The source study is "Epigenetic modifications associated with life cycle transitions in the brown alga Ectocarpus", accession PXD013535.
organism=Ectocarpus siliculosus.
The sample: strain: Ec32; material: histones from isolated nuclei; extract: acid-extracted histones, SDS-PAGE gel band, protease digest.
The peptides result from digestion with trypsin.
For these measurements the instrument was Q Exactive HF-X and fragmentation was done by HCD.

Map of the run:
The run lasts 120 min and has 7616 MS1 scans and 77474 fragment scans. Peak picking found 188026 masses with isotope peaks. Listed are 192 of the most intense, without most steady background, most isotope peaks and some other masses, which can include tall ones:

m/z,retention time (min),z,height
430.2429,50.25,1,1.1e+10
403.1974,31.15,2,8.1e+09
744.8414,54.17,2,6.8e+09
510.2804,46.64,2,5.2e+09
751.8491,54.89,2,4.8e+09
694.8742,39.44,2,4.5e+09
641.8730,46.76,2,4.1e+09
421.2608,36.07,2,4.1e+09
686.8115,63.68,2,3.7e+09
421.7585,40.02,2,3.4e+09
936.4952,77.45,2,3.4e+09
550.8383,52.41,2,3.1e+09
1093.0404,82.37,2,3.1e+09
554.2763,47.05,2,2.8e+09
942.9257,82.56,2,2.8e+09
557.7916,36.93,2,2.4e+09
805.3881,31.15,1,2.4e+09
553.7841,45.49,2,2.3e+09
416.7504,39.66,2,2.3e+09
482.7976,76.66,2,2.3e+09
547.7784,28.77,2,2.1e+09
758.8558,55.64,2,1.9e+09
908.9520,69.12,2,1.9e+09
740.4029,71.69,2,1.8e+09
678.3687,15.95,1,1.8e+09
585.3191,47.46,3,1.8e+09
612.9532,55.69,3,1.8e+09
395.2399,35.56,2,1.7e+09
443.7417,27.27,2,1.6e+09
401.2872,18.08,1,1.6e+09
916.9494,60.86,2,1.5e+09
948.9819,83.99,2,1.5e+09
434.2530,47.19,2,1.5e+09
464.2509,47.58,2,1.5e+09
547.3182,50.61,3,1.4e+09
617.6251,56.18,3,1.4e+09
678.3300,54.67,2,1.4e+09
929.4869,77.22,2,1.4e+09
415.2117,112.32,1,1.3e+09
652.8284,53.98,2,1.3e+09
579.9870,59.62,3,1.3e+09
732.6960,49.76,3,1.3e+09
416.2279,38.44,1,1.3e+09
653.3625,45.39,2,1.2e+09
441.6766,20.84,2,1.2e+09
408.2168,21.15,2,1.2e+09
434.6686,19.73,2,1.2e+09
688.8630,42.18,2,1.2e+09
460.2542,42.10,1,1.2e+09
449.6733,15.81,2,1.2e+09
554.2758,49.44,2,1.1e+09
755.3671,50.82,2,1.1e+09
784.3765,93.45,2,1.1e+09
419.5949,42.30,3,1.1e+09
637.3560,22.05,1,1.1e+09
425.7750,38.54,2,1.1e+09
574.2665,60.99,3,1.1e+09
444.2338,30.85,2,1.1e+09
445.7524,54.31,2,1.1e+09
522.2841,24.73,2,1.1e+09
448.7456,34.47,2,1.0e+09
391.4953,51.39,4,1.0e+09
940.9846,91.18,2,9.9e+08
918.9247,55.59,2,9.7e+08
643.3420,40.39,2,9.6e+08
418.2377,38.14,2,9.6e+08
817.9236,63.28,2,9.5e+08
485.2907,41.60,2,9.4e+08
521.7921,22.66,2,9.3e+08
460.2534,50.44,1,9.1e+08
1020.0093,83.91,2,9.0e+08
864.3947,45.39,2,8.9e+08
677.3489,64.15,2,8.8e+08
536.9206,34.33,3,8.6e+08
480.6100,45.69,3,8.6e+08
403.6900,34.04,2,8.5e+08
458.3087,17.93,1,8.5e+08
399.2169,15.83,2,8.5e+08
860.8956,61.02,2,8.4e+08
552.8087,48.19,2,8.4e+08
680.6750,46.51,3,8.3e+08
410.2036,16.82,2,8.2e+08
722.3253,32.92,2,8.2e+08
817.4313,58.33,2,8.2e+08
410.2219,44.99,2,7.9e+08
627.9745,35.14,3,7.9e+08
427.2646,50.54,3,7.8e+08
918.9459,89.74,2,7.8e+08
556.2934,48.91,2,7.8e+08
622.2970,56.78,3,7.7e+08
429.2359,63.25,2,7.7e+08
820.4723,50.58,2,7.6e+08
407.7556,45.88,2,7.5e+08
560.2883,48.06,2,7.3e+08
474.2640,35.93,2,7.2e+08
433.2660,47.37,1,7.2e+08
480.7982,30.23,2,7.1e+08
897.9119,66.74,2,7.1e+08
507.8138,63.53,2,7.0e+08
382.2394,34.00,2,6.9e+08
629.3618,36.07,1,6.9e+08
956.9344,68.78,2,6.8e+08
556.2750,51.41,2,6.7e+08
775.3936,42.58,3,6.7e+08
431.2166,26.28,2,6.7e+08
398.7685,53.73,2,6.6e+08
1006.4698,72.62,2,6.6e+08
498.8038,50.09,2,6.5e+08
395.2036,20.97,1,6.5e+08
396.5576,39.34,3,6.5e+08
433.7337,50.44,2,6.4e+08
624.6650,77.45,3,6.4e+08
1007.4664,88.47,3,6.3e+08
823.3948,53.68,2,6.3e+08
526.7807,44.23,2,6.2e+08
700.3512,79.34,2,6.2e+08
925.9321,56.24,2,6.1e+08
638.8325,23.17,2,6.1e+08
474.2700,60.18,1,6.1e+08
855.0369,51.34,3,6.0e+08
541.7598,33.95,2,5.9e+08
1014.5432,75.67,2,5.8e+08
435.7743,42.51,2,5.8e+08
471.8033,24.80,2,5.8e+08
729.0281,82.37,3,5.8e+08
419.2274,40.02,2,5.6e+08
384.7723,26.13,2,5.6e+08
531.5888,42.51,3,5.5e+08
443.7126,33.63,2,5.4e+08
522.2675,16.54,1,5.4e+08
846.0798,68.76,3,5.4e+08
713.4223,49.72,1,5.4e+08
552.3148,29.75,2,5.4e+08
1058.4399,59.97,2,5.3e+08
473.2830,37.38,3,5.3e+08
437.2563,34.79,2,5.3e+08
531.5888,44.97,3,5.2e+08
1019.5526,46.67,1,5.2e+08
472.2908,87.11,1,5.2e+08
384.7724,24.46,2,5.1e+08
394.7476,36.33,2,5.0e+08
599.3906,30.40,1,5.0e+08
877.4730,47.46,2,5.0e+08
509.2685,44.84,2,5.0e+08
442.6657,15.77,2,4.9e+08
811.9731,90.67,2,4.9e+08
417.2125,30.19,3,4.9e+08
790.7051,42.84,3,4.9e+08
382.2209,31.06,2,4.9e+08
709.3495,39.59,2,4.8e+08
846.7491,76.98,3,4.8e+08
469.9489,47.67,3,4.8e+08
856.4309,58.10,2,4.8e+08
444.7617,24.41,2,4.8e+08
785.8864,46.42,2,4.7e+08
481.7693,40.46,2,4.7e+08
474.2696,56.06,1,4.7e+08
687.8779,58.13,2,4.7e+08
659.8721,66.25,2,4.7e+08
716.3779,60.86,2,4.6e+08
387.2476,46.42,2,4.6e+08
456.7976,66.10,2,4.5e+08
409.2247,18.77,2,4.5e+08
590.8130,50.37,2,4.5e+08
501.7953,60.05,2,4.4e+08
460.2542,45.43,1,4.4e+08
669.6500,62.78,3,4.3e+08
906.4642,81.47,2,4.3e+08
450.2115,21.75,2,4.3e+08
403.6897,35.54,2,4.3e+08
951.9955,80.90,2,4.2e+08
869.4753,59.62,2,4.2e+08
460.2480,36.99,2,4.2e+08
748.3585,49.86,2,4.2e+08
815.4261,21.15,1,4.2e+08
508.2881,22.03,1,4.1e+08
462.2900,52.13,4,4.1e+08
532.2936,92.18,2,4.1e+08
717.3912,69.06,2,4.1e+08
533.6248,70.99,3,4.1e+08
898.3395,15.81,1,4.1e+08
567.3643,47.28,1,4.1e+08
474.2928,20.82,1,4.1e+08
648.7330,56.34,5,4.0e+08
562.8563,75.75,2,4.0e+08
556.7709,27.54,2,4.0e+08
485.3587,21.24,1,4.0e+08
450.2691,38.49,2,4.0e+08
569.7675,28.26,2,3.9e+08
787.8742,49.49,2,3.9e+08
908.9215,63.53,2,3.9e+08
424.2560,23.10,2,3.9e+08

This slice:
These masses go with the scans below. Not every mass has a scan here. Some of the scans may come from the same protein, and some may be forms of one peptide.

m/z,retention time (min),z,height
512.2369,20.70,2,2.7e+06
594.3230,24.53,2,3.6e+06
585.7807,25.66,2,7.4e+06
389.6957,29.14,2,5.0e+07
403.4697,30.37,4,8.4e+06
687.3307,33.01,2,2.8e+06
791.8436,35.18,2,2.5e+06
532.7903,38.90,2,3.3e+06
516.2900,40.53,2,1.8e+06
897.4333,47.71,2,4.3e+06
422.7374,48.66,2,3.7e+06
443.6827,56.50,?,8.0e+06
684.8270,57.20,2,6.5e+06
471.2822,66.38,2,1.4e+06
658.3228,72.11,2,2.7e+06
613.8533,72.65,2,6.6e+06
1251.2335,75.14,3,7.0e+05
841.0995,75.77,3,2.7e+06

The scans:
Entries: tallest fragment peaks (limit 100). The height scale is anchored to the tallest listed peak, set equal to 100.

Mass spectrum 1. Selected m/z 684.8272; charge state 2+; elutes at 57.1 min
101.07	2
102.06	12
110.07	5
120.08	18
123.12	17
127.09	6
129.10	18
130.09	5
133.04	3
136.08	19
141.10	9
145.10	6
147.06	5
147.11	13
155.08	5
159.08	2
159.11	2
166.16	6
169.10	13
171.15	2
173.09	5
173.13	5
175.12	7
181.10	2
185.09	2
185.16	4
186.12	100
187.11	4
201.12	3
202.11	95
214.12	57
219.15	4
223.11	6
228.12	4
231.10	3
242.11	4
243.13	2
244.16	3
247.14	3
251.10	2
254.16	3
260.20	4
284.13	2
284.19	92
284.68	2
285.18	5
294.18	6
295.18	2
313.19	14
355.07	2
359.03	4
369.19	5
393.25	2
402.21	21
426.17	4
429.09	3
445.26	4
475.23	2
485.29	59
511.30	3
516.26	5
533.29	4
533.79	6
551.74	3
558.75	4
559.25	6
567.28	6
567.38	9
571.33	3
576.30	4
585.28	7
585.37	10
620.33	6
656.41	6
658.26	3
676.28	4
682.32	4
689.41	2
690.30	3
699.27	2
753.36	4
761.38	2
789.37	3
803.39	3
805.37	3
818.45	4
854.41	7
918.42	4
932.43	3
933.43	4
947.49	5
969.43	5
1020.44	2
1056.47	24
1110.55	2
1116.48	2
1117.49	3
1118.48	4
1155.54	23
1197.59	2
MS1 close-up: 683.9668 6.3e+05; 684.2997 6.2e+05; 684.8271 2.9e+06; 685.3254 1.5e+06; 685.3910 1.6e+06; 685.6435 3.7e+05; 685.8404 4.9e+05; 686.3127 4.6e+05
Possible peptides: unknown

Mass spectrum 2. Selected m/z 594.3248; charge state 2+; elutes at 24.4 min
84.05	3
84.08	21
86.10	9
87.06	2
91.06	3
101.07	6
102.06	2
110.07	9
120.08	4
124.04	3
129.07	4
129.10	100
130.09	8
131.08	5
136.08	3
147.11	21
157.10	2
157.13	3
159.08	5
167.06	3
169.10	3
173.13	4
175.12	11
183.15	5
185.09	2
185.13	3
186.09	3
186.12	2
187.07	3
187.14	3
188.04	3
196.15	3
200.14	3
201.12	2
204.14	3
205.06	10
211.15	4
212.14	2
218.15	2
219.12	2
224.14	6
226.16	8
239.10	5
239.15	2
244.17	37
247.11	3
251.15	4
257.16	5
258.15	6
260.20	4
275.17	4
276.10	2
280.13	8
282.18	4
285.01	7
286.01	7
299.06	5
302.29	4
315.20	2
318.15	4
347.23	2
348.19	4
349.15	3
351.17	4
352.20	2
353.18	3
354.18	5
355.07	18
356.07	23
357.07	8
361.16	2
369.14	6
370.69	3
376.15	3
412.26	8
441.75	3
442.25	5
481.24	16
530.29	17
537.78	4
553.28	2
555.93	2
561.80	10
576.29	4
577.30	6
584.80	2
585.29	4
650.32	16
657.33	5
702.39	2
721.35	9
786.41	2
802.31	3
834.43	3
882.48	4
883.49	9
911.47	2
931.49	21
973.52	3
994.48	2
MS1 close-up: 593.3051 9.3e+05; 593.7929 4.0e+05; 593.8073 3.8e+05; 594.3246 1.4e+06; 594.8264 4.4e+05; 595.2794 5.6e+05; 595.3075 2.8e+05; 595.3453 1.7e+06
Possible peptides: {"GAKPIAPYDQK": 0.99}
Peak labels: immonium Q-NH3 at 84.05, immonium K-NH3 at 84.08, immonium L/I at 86.10, a2 at 101.07, b2 at 129.07, y1-H2O at 129.10, y1-NH3 at 130.09, immonium Y at 136.08, y1 at 147.11, b3-H2O at 239.15, b3 at 257.16, y2-NH3 at 258.15, y2 at 275.17, internal-PIA at 282.18, internal-PYD at 376.15, y9²⁺ at 530.29, y5 at 650.32, internal-PIAPYD at 657.33, y6 at 721.35, y7 at 834.43, y8 at 931.49

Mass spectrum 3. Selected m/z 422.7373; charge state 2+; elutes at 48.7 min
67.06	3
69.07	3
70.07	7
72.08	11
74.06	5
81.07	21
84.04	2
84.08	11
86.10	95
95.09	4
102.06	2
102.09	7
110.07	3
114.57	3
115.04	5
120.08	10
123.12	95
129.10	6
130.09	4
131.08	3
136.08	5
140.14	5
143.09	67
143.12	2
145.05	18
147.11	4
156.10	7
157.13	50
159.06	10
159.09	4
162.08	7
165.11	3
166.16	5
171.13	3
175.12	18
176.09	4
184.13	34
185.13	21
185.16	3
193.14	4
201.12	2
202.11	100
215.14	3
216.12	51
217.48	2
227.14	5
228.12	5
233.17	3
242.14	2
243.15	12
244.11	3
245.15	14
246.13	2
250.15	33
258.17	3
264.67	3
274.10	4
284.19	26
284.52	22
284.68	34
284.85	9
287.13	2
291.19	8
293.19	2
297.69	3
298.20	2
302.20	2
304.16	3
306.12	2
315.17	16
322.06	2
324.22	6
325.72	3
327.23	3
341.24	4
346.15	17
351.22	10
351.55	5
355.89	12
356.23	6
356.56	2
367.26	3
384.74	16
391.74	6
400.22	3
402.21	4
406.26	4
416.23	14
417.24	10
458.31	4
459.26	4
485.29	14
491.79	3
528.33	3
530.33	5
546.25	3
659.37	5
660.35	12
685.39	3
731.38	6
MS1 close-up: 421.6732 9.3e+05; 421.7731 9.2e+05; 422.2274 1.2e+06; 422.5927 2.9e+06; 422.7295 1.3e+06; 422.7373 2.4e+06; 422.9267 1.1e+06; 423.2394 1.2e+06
Possible peptides: {"IAGWLER": 0.95}
Peak labels: immonium E-H2O at 84.04, immonium L/I at 86.10, immonium E at 102.06, a2 at 157.13, immonium W at 159.09, y1 at 175.12, b2 at 185.13, y2-NH3 at 287.13, y2 at 304.16, y3-NH3 at 400.22, y3 at 417.24, y5 at 660.35, y6 at 731.38

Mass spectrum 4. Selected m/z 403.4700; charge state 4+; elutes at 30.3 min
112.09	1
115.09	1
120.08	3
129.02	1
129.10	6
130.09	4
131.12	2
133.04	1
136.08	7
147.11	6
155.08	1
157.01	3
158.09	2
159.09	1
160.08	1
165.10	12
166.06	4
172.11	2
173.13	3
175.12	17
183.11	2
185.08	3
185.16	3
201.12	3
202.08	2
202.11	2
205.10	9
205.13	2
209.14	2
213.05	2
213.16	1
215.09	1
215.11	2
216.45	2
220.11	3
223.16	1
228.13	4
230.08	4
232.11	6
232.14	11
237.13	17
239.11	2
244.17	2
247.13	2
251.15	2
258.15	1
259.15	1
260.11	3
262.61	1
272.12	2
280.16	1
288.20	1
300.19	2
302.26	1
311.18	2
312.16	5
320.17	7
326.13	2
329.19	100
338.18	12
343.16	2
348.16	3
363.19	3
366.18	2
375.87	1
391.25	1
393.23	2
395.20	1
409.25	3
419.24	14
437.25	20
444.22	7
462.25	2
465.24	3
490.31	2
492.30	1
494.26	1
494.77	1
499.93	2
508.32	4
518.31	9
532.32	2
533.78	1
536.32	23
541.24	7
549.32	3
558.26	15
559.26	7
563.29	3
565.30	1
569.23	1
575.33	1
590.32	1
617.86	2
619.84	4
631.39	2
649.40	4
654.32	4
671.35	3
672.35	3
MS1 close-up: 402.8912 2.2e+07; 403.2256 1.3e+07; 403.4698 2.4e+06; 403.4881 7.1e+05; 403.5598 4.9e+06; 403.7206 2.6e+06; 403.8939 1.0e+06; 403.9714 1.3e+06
Possible peptides: not identified
Some peaks fit a peptide that may have been co-isolated: VHTVVLNDPGR (3+), giving y1 at 175.12, y2 at 232.14, b2 at 237.13, y3 at 329.19, b3 at 338.18, b4 at 437.25, y4 at 444.22, b5 at 536.32, y5 at 558.26, b6 at 649.40

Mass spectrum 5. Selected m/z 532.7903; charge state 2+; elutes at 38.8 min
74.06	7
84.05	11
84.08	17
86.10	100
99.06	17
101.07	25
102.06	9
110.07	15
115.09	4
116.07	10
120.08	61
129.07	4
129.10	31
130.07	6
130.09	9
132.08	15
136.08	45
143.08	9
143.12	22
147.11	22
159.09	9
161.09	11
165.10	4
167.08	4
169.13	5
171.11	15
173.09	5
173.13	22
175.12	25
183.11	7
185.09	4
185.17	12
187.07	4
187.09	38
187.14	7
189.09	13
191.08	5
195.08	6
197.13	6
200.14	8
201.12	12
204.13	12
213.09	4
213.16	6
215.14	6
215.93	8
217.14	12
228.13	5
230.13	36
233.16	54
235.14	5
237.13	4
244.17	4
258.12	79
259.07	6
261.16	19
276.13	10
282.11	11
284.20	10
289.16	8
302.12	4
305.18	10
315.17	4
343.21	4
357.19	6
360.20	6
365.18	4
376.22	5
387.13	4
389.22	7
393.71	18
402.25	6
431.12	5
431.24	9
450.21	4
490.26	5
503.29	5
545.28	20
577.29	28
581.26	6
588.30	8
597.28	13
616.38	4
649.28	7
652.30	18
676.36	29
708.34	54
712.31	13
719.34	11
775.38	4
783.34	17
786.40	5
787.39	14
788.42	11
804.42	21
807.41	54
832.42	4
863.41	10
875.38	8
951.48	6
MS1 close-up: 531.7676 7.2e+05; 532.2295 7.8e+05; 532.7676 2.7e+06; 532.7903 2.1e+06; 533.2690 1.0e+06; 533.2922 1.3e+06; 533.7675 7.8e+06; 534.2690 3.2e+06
Possible peptides: {"LFQVSNATGK": 0.99}
Peak labels: immonium T at 74.06, immonium Q-NH3 at 84.05, immonium K-NH3 at 84.08, immonium L/I at 86.10, immonium Q at 101.07, immonium F at 120.08, y1-H2O at 129.10, y1-NH3 at 130.09, y1 at 147.11, y2 at 204.13, a2 at 233.16, y5-NH3²⁺ at 237.13, b2 at 261.16, y3 at 305.18, internal-QVS at 315.17, y4 at 376.22, b3 at 389.22, y8-H2O²⁺ at 393.71, y5 at 490.26, y6 at 577.29, y7 at 676.36, y8-H2O at 786.40, y8-NH3 at 787.39, y8 at 804.42, y9 at 951.48
Probable second peptide in the scan: GIIMATDM[+15.9949]AK (2+), giving b2 at 171.11, b3 at 284.20, y3 at 365.18, y5 at 581.26, y6 at 652.30, y7 at 783.34

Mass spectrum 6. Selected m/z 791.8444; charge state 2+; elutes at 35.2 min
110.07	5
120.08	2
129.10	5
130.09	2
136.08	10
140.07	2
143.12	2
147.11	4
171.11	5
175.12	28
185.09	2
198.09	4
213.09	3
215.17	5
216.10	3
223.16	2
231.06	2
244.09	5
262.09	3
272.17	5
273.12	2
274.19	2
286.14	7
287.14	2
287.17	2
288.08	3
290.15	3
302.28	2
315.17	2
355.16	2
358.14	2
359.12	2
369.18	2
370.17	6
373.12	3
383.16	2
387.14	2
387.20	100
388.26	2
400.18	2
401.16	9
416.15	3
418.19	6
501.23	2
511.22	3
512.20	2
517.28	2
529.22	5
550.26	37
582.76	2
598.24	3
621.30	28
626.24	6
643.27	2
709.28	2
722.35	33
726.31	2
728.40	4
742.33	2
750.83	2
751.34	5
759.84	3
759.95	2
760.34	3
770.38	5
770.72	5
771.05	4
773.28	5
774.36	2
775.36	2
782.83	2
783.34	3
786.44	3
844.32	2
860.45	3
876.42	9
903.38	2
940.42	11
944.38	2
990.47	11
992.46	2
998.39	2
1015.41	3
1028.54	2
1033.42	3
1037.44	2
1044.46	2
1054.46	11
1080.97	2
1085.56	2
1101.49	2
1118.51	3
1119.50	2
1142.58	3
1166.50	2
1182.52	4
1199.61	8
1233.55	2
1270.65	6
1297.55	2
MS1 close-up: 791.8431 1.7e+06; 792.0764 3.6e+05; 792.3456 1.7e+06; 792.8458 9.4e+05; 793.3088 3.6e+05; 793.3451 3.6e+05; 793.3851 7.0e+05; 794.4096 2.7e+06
Possible peptides: {"LGDDQNM[+15.9949]ATAYPDR": 0.99}
Peak labels: immonium Y at 136.08, a2 at 143.12, b2 at 171.11, y1 at 175.12, internal-PD-CO at 185.09, internal-PD at 213.09, internal-DQ-CO at 216.10, internal-DD at 231.06, internal-DQ at 244.09, internal-NM[+15.9949] at 262.09, y2-NH3 at 273.12, b3 at 286.14, internal-GDD at 288.08, y2 at 290.15, internal-DQN at 358.14, internal-DDQ at 359.12, y3-H2O at 369.18, y3-NH3 at 370.17, b4-H2O at 383.16, y3 at 387.20, b4 at 401.16, a5 at 501.23, b5-H2O at 511.22, b5-NH3 at 512.20, b5 at 529.22, y4 at 550.26, y10-H2O²⁺ at 582.76, y5 at 621.30, b6-NH3 at 626.24, b6 at 643.27, y6 at 722.35, b7-CH4SO at 726.31, b7-NH3 at 773.28, p-H2O²⁺ at 782.83, b8-NH3 at 844.32, y8-CH4SO at 876.42, y8 at 940.42, b9-H2O at 944.38, y9-CH4SO at 990.47, b10-H2O at 1015.41, b10 at 1033.42, y9-NH3 at 1037.44, y9 at 1054.46, y10 at 1182.52, y11-CH4SO at 1233.55, y11 at 1297.55

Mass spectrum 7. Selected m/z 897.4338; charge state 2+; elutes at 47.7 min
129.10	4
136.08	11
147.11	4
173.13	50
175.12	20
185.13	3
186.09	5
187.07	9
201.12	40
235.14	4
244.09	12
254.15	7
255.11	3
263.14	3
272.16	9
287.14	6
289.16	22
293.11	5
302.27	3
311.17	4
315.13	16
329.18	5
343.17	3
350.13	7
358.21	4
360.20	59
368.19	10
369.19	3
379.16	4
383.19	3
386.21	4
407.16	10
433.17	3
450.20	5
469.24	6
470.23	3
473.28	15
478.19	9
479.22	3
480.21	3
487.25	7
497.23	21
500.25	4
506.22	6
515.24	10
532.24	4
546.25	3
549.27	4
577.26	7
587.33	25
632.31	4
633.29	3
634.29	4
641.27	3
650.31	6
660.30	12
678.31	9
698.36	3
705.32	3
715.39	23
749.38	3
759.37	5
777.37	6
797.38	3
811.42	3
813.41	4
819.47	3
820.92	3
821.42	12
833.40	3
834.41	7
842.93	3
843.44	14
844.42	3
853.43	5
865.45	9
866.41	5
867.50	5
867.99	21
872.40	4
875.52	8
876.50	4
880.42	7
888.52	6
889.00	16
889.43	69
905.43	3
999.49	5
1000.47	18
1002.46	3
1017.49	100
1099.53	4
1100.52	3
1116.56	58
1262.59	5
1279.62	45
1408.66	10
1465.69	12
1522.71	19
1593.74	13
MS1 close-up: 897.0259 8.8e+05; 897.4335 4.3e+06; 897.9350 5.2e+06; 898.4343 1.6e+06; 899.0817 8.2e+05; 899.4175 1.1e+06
Possible peptides: {"SLAGGEYVQC[+71.0371]QNIANR": 0.90}
Peak labels: immonium Y at 136.08, a2 at 173.13, y1 at 175.12, internal-LA at 185.13, internal-AN at 186.09, internal-GE at 187.07, b2 at 201.12, internal-YV-CO at 235.14, internal-GGE at 244.09, b3-H2O at 254.15, internal-YV at 263.14, b3 at 272.16, y2 at 289.16, internal-EY at 293.11, b4-H2O at 311.17, internal-AGGE at 315.13, b4 at 329.18, y3-NH3 at 343.17, internal-GEY at 350.13, a5 at 358.21, y3 at 360.20, b5-H2O at 368.19, b5 at 386.21, internal-GGEY at 407.16, y4 at 473.28, a6 at 487.25, b6-H2O at 497.23, b6 at 515.24, y5 at 587.33, a7 at 650.31, b7-H2O at 660.30, b7 at 678.31, y6-NH3 at 698.36, y6 at 715.39, a8 at 749.38, b8-H2O at 759.37, b8 at 777.37, y14²⁺ at 797.38, y7-NH3 at 872.40, y7 at 889.43, b9 at 905.43, y8-NH3 at 1000.47, y8 at 1017.49, y9-NH3 at 1099.53, y9 at 1116.56, y10-NH3 at 1262.59, y10 at 1279.62, y11 at 1408.66, y12 at 1465.69, y13 at 1522.71, y14 at 1593.74

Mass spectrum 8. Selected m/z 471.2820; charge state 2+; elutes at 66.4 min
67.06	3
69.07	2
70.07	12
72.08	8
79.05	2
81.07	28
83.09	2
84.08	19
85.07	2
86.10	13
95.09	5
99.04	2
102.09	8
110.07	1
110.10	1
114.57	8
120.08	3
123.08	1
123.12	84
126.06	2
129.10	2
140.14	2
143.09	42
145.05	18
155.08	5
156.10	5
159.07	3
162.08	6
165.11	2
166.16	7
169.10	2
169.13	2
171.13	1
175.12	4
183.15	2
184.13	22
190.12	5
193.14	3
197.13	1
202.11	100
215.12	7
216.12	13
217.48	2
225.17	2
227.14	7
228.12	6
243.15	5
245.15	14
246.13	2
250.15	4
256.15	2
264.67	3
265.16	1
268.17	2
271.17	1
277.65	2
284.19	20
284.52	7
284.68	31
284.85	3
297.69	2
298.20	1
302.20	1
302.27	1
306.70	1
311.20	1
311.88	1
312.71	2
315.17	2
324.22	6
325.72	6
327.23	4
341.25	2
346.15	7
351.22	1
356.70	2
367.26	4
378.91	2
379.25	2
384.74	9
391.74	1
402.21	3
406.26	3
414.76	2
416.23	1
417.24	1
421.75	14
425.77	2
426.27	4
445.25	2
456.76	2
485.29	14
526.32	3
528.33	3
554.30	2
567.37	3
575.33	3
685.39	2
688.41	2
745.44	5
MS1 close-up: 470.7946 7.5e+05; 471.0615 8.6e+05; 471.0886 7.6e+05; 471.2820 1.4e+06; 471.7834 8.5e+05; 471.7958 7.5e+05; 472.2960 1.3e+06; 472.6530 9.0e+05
Possible peptides: {"VPGLTLWR": 0.90}
Peak labels: immonium P at 70.07, immonium V at 72.08, immonium L/I at 86.10, a2 at 169.13, y1 at 175.12, b2 at 197.13, y7²⁺ at 421.75, y4 at 575.33, y5 at 688.41, y6 at 745.44

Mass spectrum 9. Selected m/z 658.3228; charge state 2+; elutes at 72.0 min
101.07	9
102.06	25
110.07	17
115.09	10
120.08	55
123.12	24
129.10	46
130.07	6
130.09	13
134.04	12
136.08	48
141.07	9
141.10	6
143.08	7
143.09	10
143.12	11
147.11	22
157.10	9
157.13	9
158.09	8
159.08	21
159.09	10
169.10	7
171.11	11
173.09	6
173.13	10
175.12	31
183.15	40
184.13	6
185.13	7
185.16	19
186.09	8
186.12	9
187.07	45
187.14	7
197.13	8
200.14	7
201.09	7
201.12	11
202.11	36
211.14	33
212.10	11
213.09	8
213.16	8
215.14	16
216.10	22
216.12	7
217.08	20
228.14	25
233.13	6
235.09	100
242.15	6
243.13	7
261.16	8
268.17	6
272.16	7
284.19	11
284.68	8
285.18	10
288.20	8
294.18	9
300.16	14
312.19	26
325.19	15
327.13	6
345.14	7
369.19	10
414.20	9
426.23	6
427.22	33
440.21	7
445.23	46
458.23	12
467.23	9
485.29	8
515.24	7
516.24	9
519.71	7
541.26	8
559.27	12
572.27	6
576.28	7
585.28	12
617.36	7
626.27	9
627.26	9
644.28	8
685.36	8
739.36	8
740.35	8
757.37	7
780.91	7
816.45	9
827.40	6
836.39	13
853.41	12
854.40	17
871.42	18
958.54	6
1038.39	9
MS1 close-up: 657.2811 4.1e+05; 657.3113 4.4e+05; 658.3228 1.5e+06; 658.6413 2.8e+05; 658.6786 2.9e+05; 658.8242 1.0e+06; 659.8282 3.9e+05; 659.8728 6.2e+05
Possible peptides: {"GEINTELNPLTD": 0.99}
Peak labels: immonium E at 102.06, y1 at 134.04, a2 at 159.08, b2 at 187.07, y2-H2O at 217.08, y2 at 235.09, a3 at 272.16, internal-PLT-H2O at 294.18, b3 at 300.16, internal-PLT at 312.19, internal-LNP at 325.19, internal-NTE-H2O at 327.13, internal-NTE at 345.14, b4 at 414.20, internal-NPLT at 426.23, y4-H2O at 427.22, y4 at 445.23, internal-EINT at 458.23, b5 at 515.24, y5-H2O at 541.26, y5 at 559.27, b6-H2O at 626.27, b6-NH3 at 627.26, b7-H2O at 739.36, b7-NH3 at 740.35, b7 at 757.37, b8-H2O at 853.41, b8-NH3 at 854.40, b8 at 871.42

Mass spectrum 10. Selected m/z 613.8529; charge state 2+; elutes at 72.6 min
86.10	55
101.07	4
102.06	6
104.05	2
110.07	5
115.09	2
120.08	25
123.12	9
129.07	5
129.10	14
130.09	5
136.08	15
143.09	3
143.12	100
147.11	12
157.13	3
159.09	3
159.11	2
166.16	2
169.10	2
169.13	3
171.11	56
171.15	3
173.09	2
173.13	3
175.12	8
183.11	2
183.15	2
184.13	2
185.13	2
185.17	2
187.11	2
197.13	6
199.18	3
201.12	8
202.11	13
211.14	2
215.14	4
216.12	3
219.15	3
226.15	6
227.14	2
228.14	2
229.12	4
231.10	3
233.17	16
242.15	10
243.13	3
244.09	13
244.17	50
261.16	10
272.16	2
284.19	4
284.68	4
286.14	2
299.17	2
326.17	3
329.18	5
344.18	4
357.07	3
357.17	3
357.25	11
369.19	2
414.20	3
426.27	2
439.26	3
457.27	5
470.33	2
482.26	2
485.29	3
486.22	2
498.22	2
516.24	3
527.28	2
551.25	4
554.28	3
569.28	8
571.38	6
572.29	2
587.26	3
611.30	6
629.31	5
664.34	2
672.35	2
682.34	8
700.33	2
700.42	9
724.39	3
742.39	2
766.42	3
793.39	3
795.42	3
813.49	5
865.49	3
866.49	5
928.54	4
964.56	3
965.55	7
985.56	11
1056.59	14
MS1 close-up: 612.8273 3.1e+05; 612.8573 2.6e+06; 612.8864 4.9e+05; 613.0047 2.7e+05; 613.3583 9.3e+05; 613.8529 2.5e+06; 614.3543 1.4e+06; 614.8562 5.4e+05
Possible peptides: {"GIAGDIETIIPK": 0.99}
Peak labels: immonium L/I at 86.10, internal-AG-CO at 101.07, immonium E at 102.06, internal-AG at 129.07, y1-H2O at 129.10, y1-NH3 at 130.09, a2 at 143.12, y1 at 147.11, internal-IA-CO at 157.13, b2 at 171.11, internal-IP-CO at 183.15, internal-IA at 185.13, internal-TI-H2O at 197.13, internal-DI-CO at 201.12, internal-IP at 211.14, internal-TI at 215.14, y2-H2O at 226.15, y2-NH3 at 227.14, internal-DI at 229.12, internal-ET at 231.10, b3 at 242.15, internal-AGD at 244.09, y2 at 244.17, internal-GDI at 286.14, b4 at 299.17, internal-IET-H2O at 326.17, internal-IET at 344.18, internal-IAGD at 357.17, y3 at 357.25, b5 at 414.20, internal-IETI at 457.27, y4 at 470.33, b6 at 527.28, y5 at 571.38, y6 at 700.42, y8 at 928.54, y9 at 985.56, y10 at 1056.59

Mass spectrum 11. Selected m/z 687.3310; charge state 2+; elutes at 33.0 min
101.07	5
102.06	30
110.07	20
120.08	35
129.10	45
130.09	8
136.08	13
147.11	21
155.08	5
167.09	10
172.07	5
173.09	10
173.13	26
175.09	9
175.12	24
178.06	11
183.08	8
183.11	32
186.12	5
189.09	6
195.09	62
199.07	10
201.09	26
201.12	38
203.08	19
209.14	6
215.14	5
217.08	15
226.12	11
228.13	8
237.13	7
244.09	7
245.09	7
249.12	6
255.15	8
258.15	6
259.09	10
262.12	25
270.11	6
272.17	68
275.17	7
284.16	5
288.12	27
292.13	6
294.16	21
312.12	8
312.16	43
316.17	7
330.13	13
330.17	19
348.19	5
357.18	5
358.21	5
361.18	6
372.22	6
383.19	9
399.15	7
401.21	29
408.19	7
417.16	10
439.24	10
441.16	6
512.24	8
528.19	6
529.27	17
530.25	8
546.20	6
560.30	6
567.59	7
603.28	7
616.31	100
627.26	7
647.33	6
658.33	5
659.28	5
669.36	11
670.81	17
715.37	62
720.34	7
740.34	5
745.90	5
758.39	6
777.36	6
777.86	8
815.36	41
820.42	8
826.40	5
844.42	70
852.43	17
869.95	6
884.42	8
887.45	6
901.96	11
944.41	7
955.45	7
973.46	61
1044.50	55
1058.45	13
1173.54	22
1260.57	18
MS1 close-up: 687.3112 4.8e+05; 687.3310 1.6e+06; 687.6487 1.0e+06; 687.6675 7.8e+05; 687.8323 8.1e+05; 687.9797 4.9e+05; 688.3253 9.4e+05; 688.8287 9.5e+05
Possible peptides: {"LSEAEEVSQEPR": 0.99}
Peak labels: immonium Q at 101.07, immonium E at 102.06, internal-EA-CO at 173.09, a2 at 173.13, y1 at 175.12, internal-EA-H2O at 183.08, b2-H2O at 183.11, internal-EA at 201.09, b2 at 201.12, y2-NH3 at 255.15, internal-EE at 259.09, internal-SEA-H2O at 270.11, y2 at 272.17, internal-SEA at 288.12, internal-EAE-H2O at 312.12, b3-H2O at 312.16, internal-EAE at 330.13, b3 at 330.17, b4-H2O at 383.19, internal-SEAE at 417.16, b5-H2O at 512.24, y4 at 529.27, b5 at 530.25, y5 at 616.31, y6 at 715.37, y7-H2O at 826.40, y7 at 844.42, y9 at 1044.50, y10 at 1173.54, y11 at 1260.57

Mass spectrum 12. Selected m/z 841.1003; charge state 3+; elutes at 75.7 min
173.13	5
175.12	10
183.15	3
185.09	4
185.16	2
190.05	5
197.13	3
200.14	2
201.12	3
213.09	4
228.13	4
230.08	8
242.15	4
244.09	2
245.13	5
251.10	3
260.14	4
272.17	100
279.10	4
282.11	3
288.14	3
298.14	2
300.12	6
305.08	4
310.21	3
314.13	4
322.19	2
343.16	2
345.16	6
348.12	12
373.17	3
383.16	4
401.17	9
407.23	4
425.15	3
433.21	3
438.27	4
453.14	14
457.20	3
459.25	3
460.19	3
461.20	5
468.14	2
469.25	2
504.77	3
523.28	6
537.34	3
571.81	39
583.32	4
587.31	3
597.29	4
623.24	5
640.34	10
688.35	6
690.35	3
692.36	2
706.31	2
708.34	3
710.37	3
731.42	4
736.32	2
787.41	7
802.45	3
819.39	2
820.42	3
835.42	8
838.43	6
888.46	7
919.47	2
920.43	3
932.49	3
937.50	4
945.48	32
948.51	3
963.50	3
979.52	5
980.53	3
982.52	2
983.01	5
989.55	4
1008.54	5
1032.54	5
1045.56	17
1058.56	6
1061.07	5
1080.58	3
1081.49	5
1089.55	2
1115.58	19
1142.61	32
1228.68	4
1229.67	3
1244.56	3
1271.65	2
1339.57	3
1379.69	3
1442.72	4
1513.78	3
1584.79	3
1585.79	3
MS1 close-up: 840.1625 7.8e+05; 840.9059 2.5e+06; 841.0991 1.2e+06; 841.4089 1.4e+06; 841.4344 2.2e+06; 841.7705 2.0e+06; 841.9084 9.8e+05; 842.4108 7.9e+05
Possible peptides: {"SPDTPVLQVAAGNEPPLFTQHFR": 0.98}
Peak labels: y1 at 175.12, b2 at 185.09, internal-VAA at 242.15, b3-H2O at 282.11, b3 at 300.12, internal-PVL at 310.21, internal-PDT at 314.13, y2 at 322.19, a4 at 373.17, b4-H2O at 383.16, b4 at 401.17, internal-PVLQ at 438.27, y3 at 459.25, y8²⁺ at 523.28, internal-PVLQV at 537.34, y9²⁺ at 571.81, y4 at 587.31, b6 at 597.29, y5 at 688.35, b7-H2O at 692.36, b7 at 710.37, b8-H2O at 820.42, y6 at 835.42, b8 at 838.43, b9 at 937.50, y7 at 948.51, b10 at 1008.54, y8 at 1045.56, y19²⁺ at 1061.07, y9 at 1142.61, y10 at 1271.65, b14 at 1379.69, y12 at 1442.72, y14 at 1584.79, y14 M+1 at 1585.79

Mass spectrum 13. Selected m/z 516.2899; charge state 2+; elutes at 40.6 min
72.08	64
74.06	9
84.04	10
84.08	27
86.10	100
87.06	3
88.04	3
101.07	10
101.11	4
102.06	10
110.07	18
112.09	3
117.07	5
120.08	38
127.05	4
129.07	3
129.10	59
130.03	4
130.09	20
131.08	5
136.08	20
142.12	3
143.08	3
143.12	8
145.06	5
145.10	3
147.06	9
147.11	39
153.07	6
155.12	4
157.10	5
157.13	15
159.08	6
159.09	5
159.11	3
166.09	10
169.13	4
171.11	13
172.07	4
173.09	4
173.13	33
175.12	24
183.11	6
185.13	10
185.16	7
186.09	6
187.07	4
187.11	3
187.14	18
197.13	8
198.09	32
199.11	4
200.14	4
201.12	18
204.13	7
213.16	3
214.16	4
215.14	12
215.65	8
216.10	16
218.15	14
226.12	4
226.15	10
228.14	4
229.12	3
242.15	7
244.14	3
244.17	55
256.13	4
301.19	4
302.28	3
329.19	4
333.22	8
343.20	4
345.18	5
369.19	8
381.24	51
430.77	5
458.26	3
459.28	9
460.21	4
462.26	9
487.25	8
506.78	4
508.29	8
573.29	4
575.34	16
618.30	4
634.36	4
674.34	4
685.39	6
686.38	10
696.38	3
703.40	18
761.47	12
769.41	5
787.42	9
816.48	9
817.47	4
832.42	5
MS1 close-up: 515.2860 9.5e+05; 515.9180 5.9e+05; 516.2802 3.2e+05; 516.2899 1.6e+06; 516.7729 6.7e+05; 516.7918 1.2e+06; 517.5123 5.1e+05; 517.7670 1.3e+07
Possible peptides: {"GSALQIESVK": 0.99}
Peak labels: immonium V at 72.08, immonium E-H2O at 84.04, immonium K-NH3 at 84.08, immonium L/I at 86.10, immonium Q at 101.07, immonium K at 101.11, immonium E at 102.06, a2 at 117.07, b2-H2O at 127.05, y1-H2O at 129.10, y1-NH3 at 130.09, b2 at 145.06, y1 at 147.11, b3-H2O at 198.09, b3 at 216.10, a4 at 301.19, b4 at 329.19, y3 at 333.22, y6-H2O²⁺ at 343.20, y4 at 462.26, y5 at 575.34, y6-H2O at 685.39, y6-NH3 at 686.38, y6 at 703.40, y7 at 816.48

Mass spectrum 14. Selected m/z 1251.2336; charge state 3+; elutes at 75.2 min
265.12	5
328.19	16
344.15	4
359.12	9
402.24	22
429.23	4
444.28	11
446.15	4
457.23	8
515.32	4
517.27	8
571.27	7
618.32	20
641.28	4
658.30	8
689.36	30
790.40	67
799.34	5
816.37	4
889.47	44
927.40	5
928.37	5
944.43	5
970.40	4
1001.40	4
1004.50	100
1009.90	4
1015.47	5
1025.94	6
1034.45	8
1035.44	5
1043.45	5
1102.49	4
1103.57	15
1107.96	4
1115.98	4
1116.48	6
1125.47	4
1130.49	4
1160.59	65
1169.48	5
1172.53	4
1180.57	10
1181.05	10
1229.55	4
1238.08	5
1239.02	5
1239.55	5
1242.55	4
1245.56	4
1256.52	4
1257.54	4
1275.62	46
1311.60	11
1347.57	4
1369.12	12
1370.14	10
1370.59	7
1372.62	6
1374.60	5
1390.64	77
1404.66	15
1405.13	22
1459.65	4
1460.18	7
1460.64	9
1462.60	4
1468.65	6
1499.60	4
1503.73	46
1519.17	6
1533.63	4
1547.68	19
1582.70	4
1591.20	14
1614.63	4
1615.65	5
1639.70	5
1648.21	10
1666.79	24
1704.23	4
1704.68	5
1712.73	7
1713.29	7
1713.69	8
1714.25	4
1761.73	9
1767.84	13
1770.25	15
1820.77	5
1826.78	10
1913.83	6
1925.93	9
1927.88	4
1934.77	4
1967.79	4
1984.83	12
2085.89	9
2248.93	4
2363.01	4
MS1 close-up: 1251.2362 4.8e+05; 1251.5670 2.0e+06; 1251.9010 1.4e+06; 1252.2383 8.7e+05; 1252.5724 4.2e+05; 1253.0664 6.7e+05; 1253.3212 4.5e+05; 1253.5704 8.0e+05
Possible peptides: {"LVDENSGTQADFDRYDSATYLDDGVDVTATDNLR": 0.99}
Peak labels: internal-TY at 265.12, b3 at 328.19, internal-VDE at 344.15, internal-DEN at 359.12, y3 at 402.24, a4 at 429.23, internal-DENS at 446.15, b4 at 457.23, y4 at 517.27, b5 at 571.27, y5 at 618.32, b6-NH3 at 641.28, b6 at 658.30, y6 at 689.36, y7 at 790.40, b8-NH3 at 799.34, b8 at 816.37, y8 at 889.47, b9-NH3 at 927.40, b9 at 944.43, y9 at 1004.50, b10 at 1015.47, b19-H2O²⁺ at 1034.45, b19²⁺ at 1043.45, y20²⁺ at 1102.49, y10 at 1103.57, b20-H2O²⁺ at 1115.98, b20-NH3²⁺ at 1116.48, b11 at 1130.49, y11 at 1160.59, b21-H2O²⁺ at 1172.53, y21²⁺ at 1180.57, y22-NH3²⁺ at 1229.55, y22²⁺ at 1238.08, b22²⁺ at 1239.02, p-NH3³⁺ at 1245.56, y12 at 1275.62, y23²⁺ at 1311.60, y24²⁺ at 1369.12, y13-H2O at 1372.62, b25²⁺ at 1374.60, y13 at 1390.64, y25²⁺ at 1404.66, y26-H2O²⁺ at 1459.65, y26-NH3²⁺ at 1460.18, y26²⁺ at 1468.65, y14 at 1503.73, y27²⁺ at 1519.17, y28²⁺ at 1547.68, y29-NH3²⁺ at 1582.70, y29²⁺ at 1591.20, y30-NH3²⁺ at 1639.70, y30²⁺ at 1648.21, y15 at 1666.79, y31-NH3²⁺ at 1704.23, y31²⁺ at 1712.73, y32-NH3²⁺ at 1761.73, y16 at 1767.84, y32²⁺ at 1770.25, b16 at 1826.78, b17 at 1913.83, y18 at 1925.93, b18-NH3 at 1967.79, b18 at 1984.83, b19 at 2085.89, b20 at 2248.93

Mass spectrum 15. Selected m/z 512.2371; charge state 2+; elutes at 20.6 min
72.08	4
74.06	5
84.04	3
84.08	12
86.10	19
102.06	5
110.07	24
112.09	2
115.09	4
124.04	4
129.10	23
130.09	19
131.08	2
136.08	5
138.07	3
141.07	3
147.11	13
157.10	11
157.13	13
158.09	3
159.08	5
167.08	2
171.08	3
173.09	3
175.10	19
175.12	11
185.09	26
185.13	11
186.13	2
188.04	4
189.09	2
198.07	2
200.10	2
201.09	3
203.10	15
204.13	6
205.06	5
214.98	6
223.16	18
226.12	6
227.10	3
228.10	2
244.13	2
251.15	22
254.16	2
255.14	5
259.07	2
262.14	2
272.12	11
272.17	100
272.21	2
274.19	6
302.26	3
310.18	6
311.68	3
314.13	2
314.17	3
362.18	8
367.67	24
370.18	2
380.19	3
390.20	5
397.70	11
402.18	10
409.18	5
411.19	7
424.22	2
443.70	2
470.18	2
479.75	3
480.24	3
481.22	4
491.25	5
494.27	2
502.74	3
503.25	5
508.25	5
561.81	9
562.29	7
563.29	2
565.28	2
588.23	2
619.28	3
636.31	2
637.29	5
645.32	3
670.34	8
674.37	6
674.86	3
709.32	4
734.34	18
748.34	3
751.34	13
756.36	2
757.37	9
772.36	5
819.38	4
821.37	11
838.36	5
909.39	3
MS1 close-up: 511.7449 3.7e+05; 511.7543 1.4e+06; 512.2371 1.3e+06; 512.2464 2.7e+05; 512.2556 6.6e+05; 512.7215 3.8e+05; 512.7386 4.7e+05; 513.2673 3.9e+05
Possible peptides: {"TTSPEVM[+15.9949]DK": 0.99}
Peak labels: immonium V at 72.08, a1 at 74.06, immonium E-H2O at 84.04, immonium K-NH3 at 84.08, immonium E at 102.06, y1-H2O at 129.10, y1-NH3 at 130.09, y1 at 147.11, b2-H2O at 185.09, b2 at 203.10, y2-H2O at 244.13, y2 at 262.14, b3-H2O at 272.12, internal-SPE at 314.13, y6²⁺ at 367.67, y7-H2O²⁺ at 402.18, y3 at 409.18, y7²⁺ at 411.19, p-CH4SO²⁺ at 480.24, y4 at 508.25, internal-PEVM[+15.9949]D at 588.23, y5-H2O at 619.28, y5 at 637.29, y6-CH4SO at 670.34, y6 at 734.34, y7-CH4SO at 757.37, y7 at 821.37
Probable second peptide in the scan: HLEANADPR (2+), giving y1 at 175.12, b2 at 251.15, y2 at 272.17, b3 at 380.19, b5 at 565.28, b6 at 636.31, b7 at 751.34, y7 at 772.36

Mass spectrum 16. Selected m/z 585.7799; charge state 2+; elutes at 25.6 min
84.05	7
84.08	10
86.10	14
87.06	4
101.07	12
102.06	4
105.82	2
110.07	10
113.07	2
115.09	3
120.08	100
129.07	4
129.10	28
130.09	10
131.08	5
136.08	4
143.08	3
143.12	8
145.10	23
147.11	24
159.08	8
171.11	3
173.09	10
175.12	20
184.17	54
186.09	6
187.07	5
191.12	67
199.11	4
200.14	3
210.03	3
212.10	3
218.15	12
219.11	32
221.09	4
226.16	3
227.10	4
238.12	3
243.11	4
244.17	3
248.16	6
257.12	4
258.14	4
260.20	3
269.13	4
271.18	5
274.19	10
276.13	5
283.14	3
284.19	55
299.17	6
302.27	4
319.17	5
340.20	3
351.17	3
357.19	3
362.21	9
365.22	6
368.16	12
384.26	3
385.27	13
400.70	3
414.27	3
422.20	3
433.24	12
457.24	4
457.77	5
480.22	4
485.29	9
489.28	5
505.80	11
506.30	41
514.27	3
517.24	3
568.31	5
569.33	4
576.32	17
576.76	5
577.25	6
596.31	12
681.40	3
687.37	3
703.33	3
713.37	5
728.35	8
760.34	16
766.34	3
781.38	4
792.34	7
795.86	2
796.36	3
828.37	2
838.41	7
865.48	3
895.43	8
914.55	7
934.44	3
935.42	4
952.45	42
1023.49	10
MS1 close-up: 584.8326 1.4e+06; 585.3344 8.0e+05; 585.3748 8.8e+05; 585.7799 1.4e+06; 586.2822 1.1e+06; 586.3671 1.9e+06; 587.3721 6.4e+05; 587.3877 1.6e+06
Possible peptides: {"FAGGGGQYANTK": 0.99}
Peak labels: immonium Q-NH3 at 84.05, immonium K-NH3 at 84.08, immonium N at 87.06, immonium Q at 101.07, immonium F at 120.08, y1-H2O at 129.10, y1-NH3 at 130.09, immonium Y at 136.08, y1 at 147.11, internal-AGG at 186.09, a2 at 191.12, b2 at 219.11, internal-GGQ at 243.11, y2 at 248.16, b3 at 276.13, y3 at 362.21, y4 at 433.24, y5 at 596.31, y7 at 781.38, y8 at 838.41, y9 at 895.43, y10-H2O at 934.44, y10-NH3 at 935.42, y10 at 952.45, y11 at 1023.49

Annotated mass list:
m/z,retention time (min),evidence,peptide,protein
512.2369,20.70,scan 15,TTSPEVM[+15.9949]DK,Cation-transporting P-type ATPase N-terminal domain-containing protein (D7FLP6)
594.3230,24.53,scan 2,GAKPIAPYDQK,"Endo-1,3-beta-glucanase C-terminal, family GH16 (D7FU26)"
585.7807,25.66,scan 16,FAGGGGQYANTK,Cation-transporting P-type ATPase N-terminal domain-containing protein (D7FLP6)
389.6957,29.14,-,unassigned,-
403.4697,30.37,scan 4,unassigned,-
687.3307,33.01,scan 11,LSEAEEVSQEPR,VIL1-1
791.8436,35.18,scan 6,LGDDQNM[+15.9949]ATAYPDR,Uncharacterized protein (D8LJ18)
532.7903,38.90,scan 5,LFQVSNATGK,VIL1-1
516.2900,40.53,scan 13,GSALQIESVK,"Endo-1,3-beta-glucanase C-terminal, family GH16 (D7FU26)"
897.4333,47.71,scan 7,SLAGGEYVQC[+71.0371]QNIANR,Cation-transporting P-type ATPase N-terminal domain-containing protein (D7FLP6)
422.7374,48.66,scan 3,IAGWLER,Cation-transporting P-type ATPase N-terminal domain-containing protein (D7FLP6)
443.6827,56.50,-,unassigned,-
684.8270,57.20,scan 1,unassigned,-
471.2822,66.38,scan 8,VPGLTLWR,VIL1-1
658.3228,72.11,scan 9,GEINTELNPLTD,Cation-transporting P-type ATPase N-terminal domain-containing protein (D7FLP6)
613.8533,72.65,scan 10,GIAGDIETIIPK,Uncharacterized protein (D8LJ18)
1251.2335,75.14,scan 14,LVDENSGTQADFDRYDSATYLDDGVDVTATDNLR,Cation-transporting P-type ATPase N-terminal domain-containing protein (D7FLP6)
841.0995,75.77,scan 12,SPDTPVLQVAAGNEPPLFTQHFR,VIL1-1

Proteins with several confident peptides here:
- Scans 2 and 13: 2 peptides of Endo-1,3-beta-glucanase C-terminal, family GH16 (Esi_0263_0034, D7FU26). These scans cover residues 80-90 and 141-150 of its 248 residues.
- Scans 3, 7, 9, 14, 15 and 16: 6 peptides of Cation-transporting P-type ATPase N-terminal domain-containing protein (Esi_0016_0197, D7FLP6). These scans cover residues 825-848, 874-907, 1092-1107, 1210-1218 and 1226-1232 of its 1236 residues.
- Scans 5, 8, 11 and 12: 4 peptides of Villin villin (VIL1-1, D7FSI9). These scans cover residues 15-22, 537-558 and 618-640 of its 776 residues.
- Scans 6 and 10: 2 peptides of Uncharacterized protein (Esi_0023_0184, D8LJ18). These scans cover residues 4-17 and 60-71 of its 264 residues.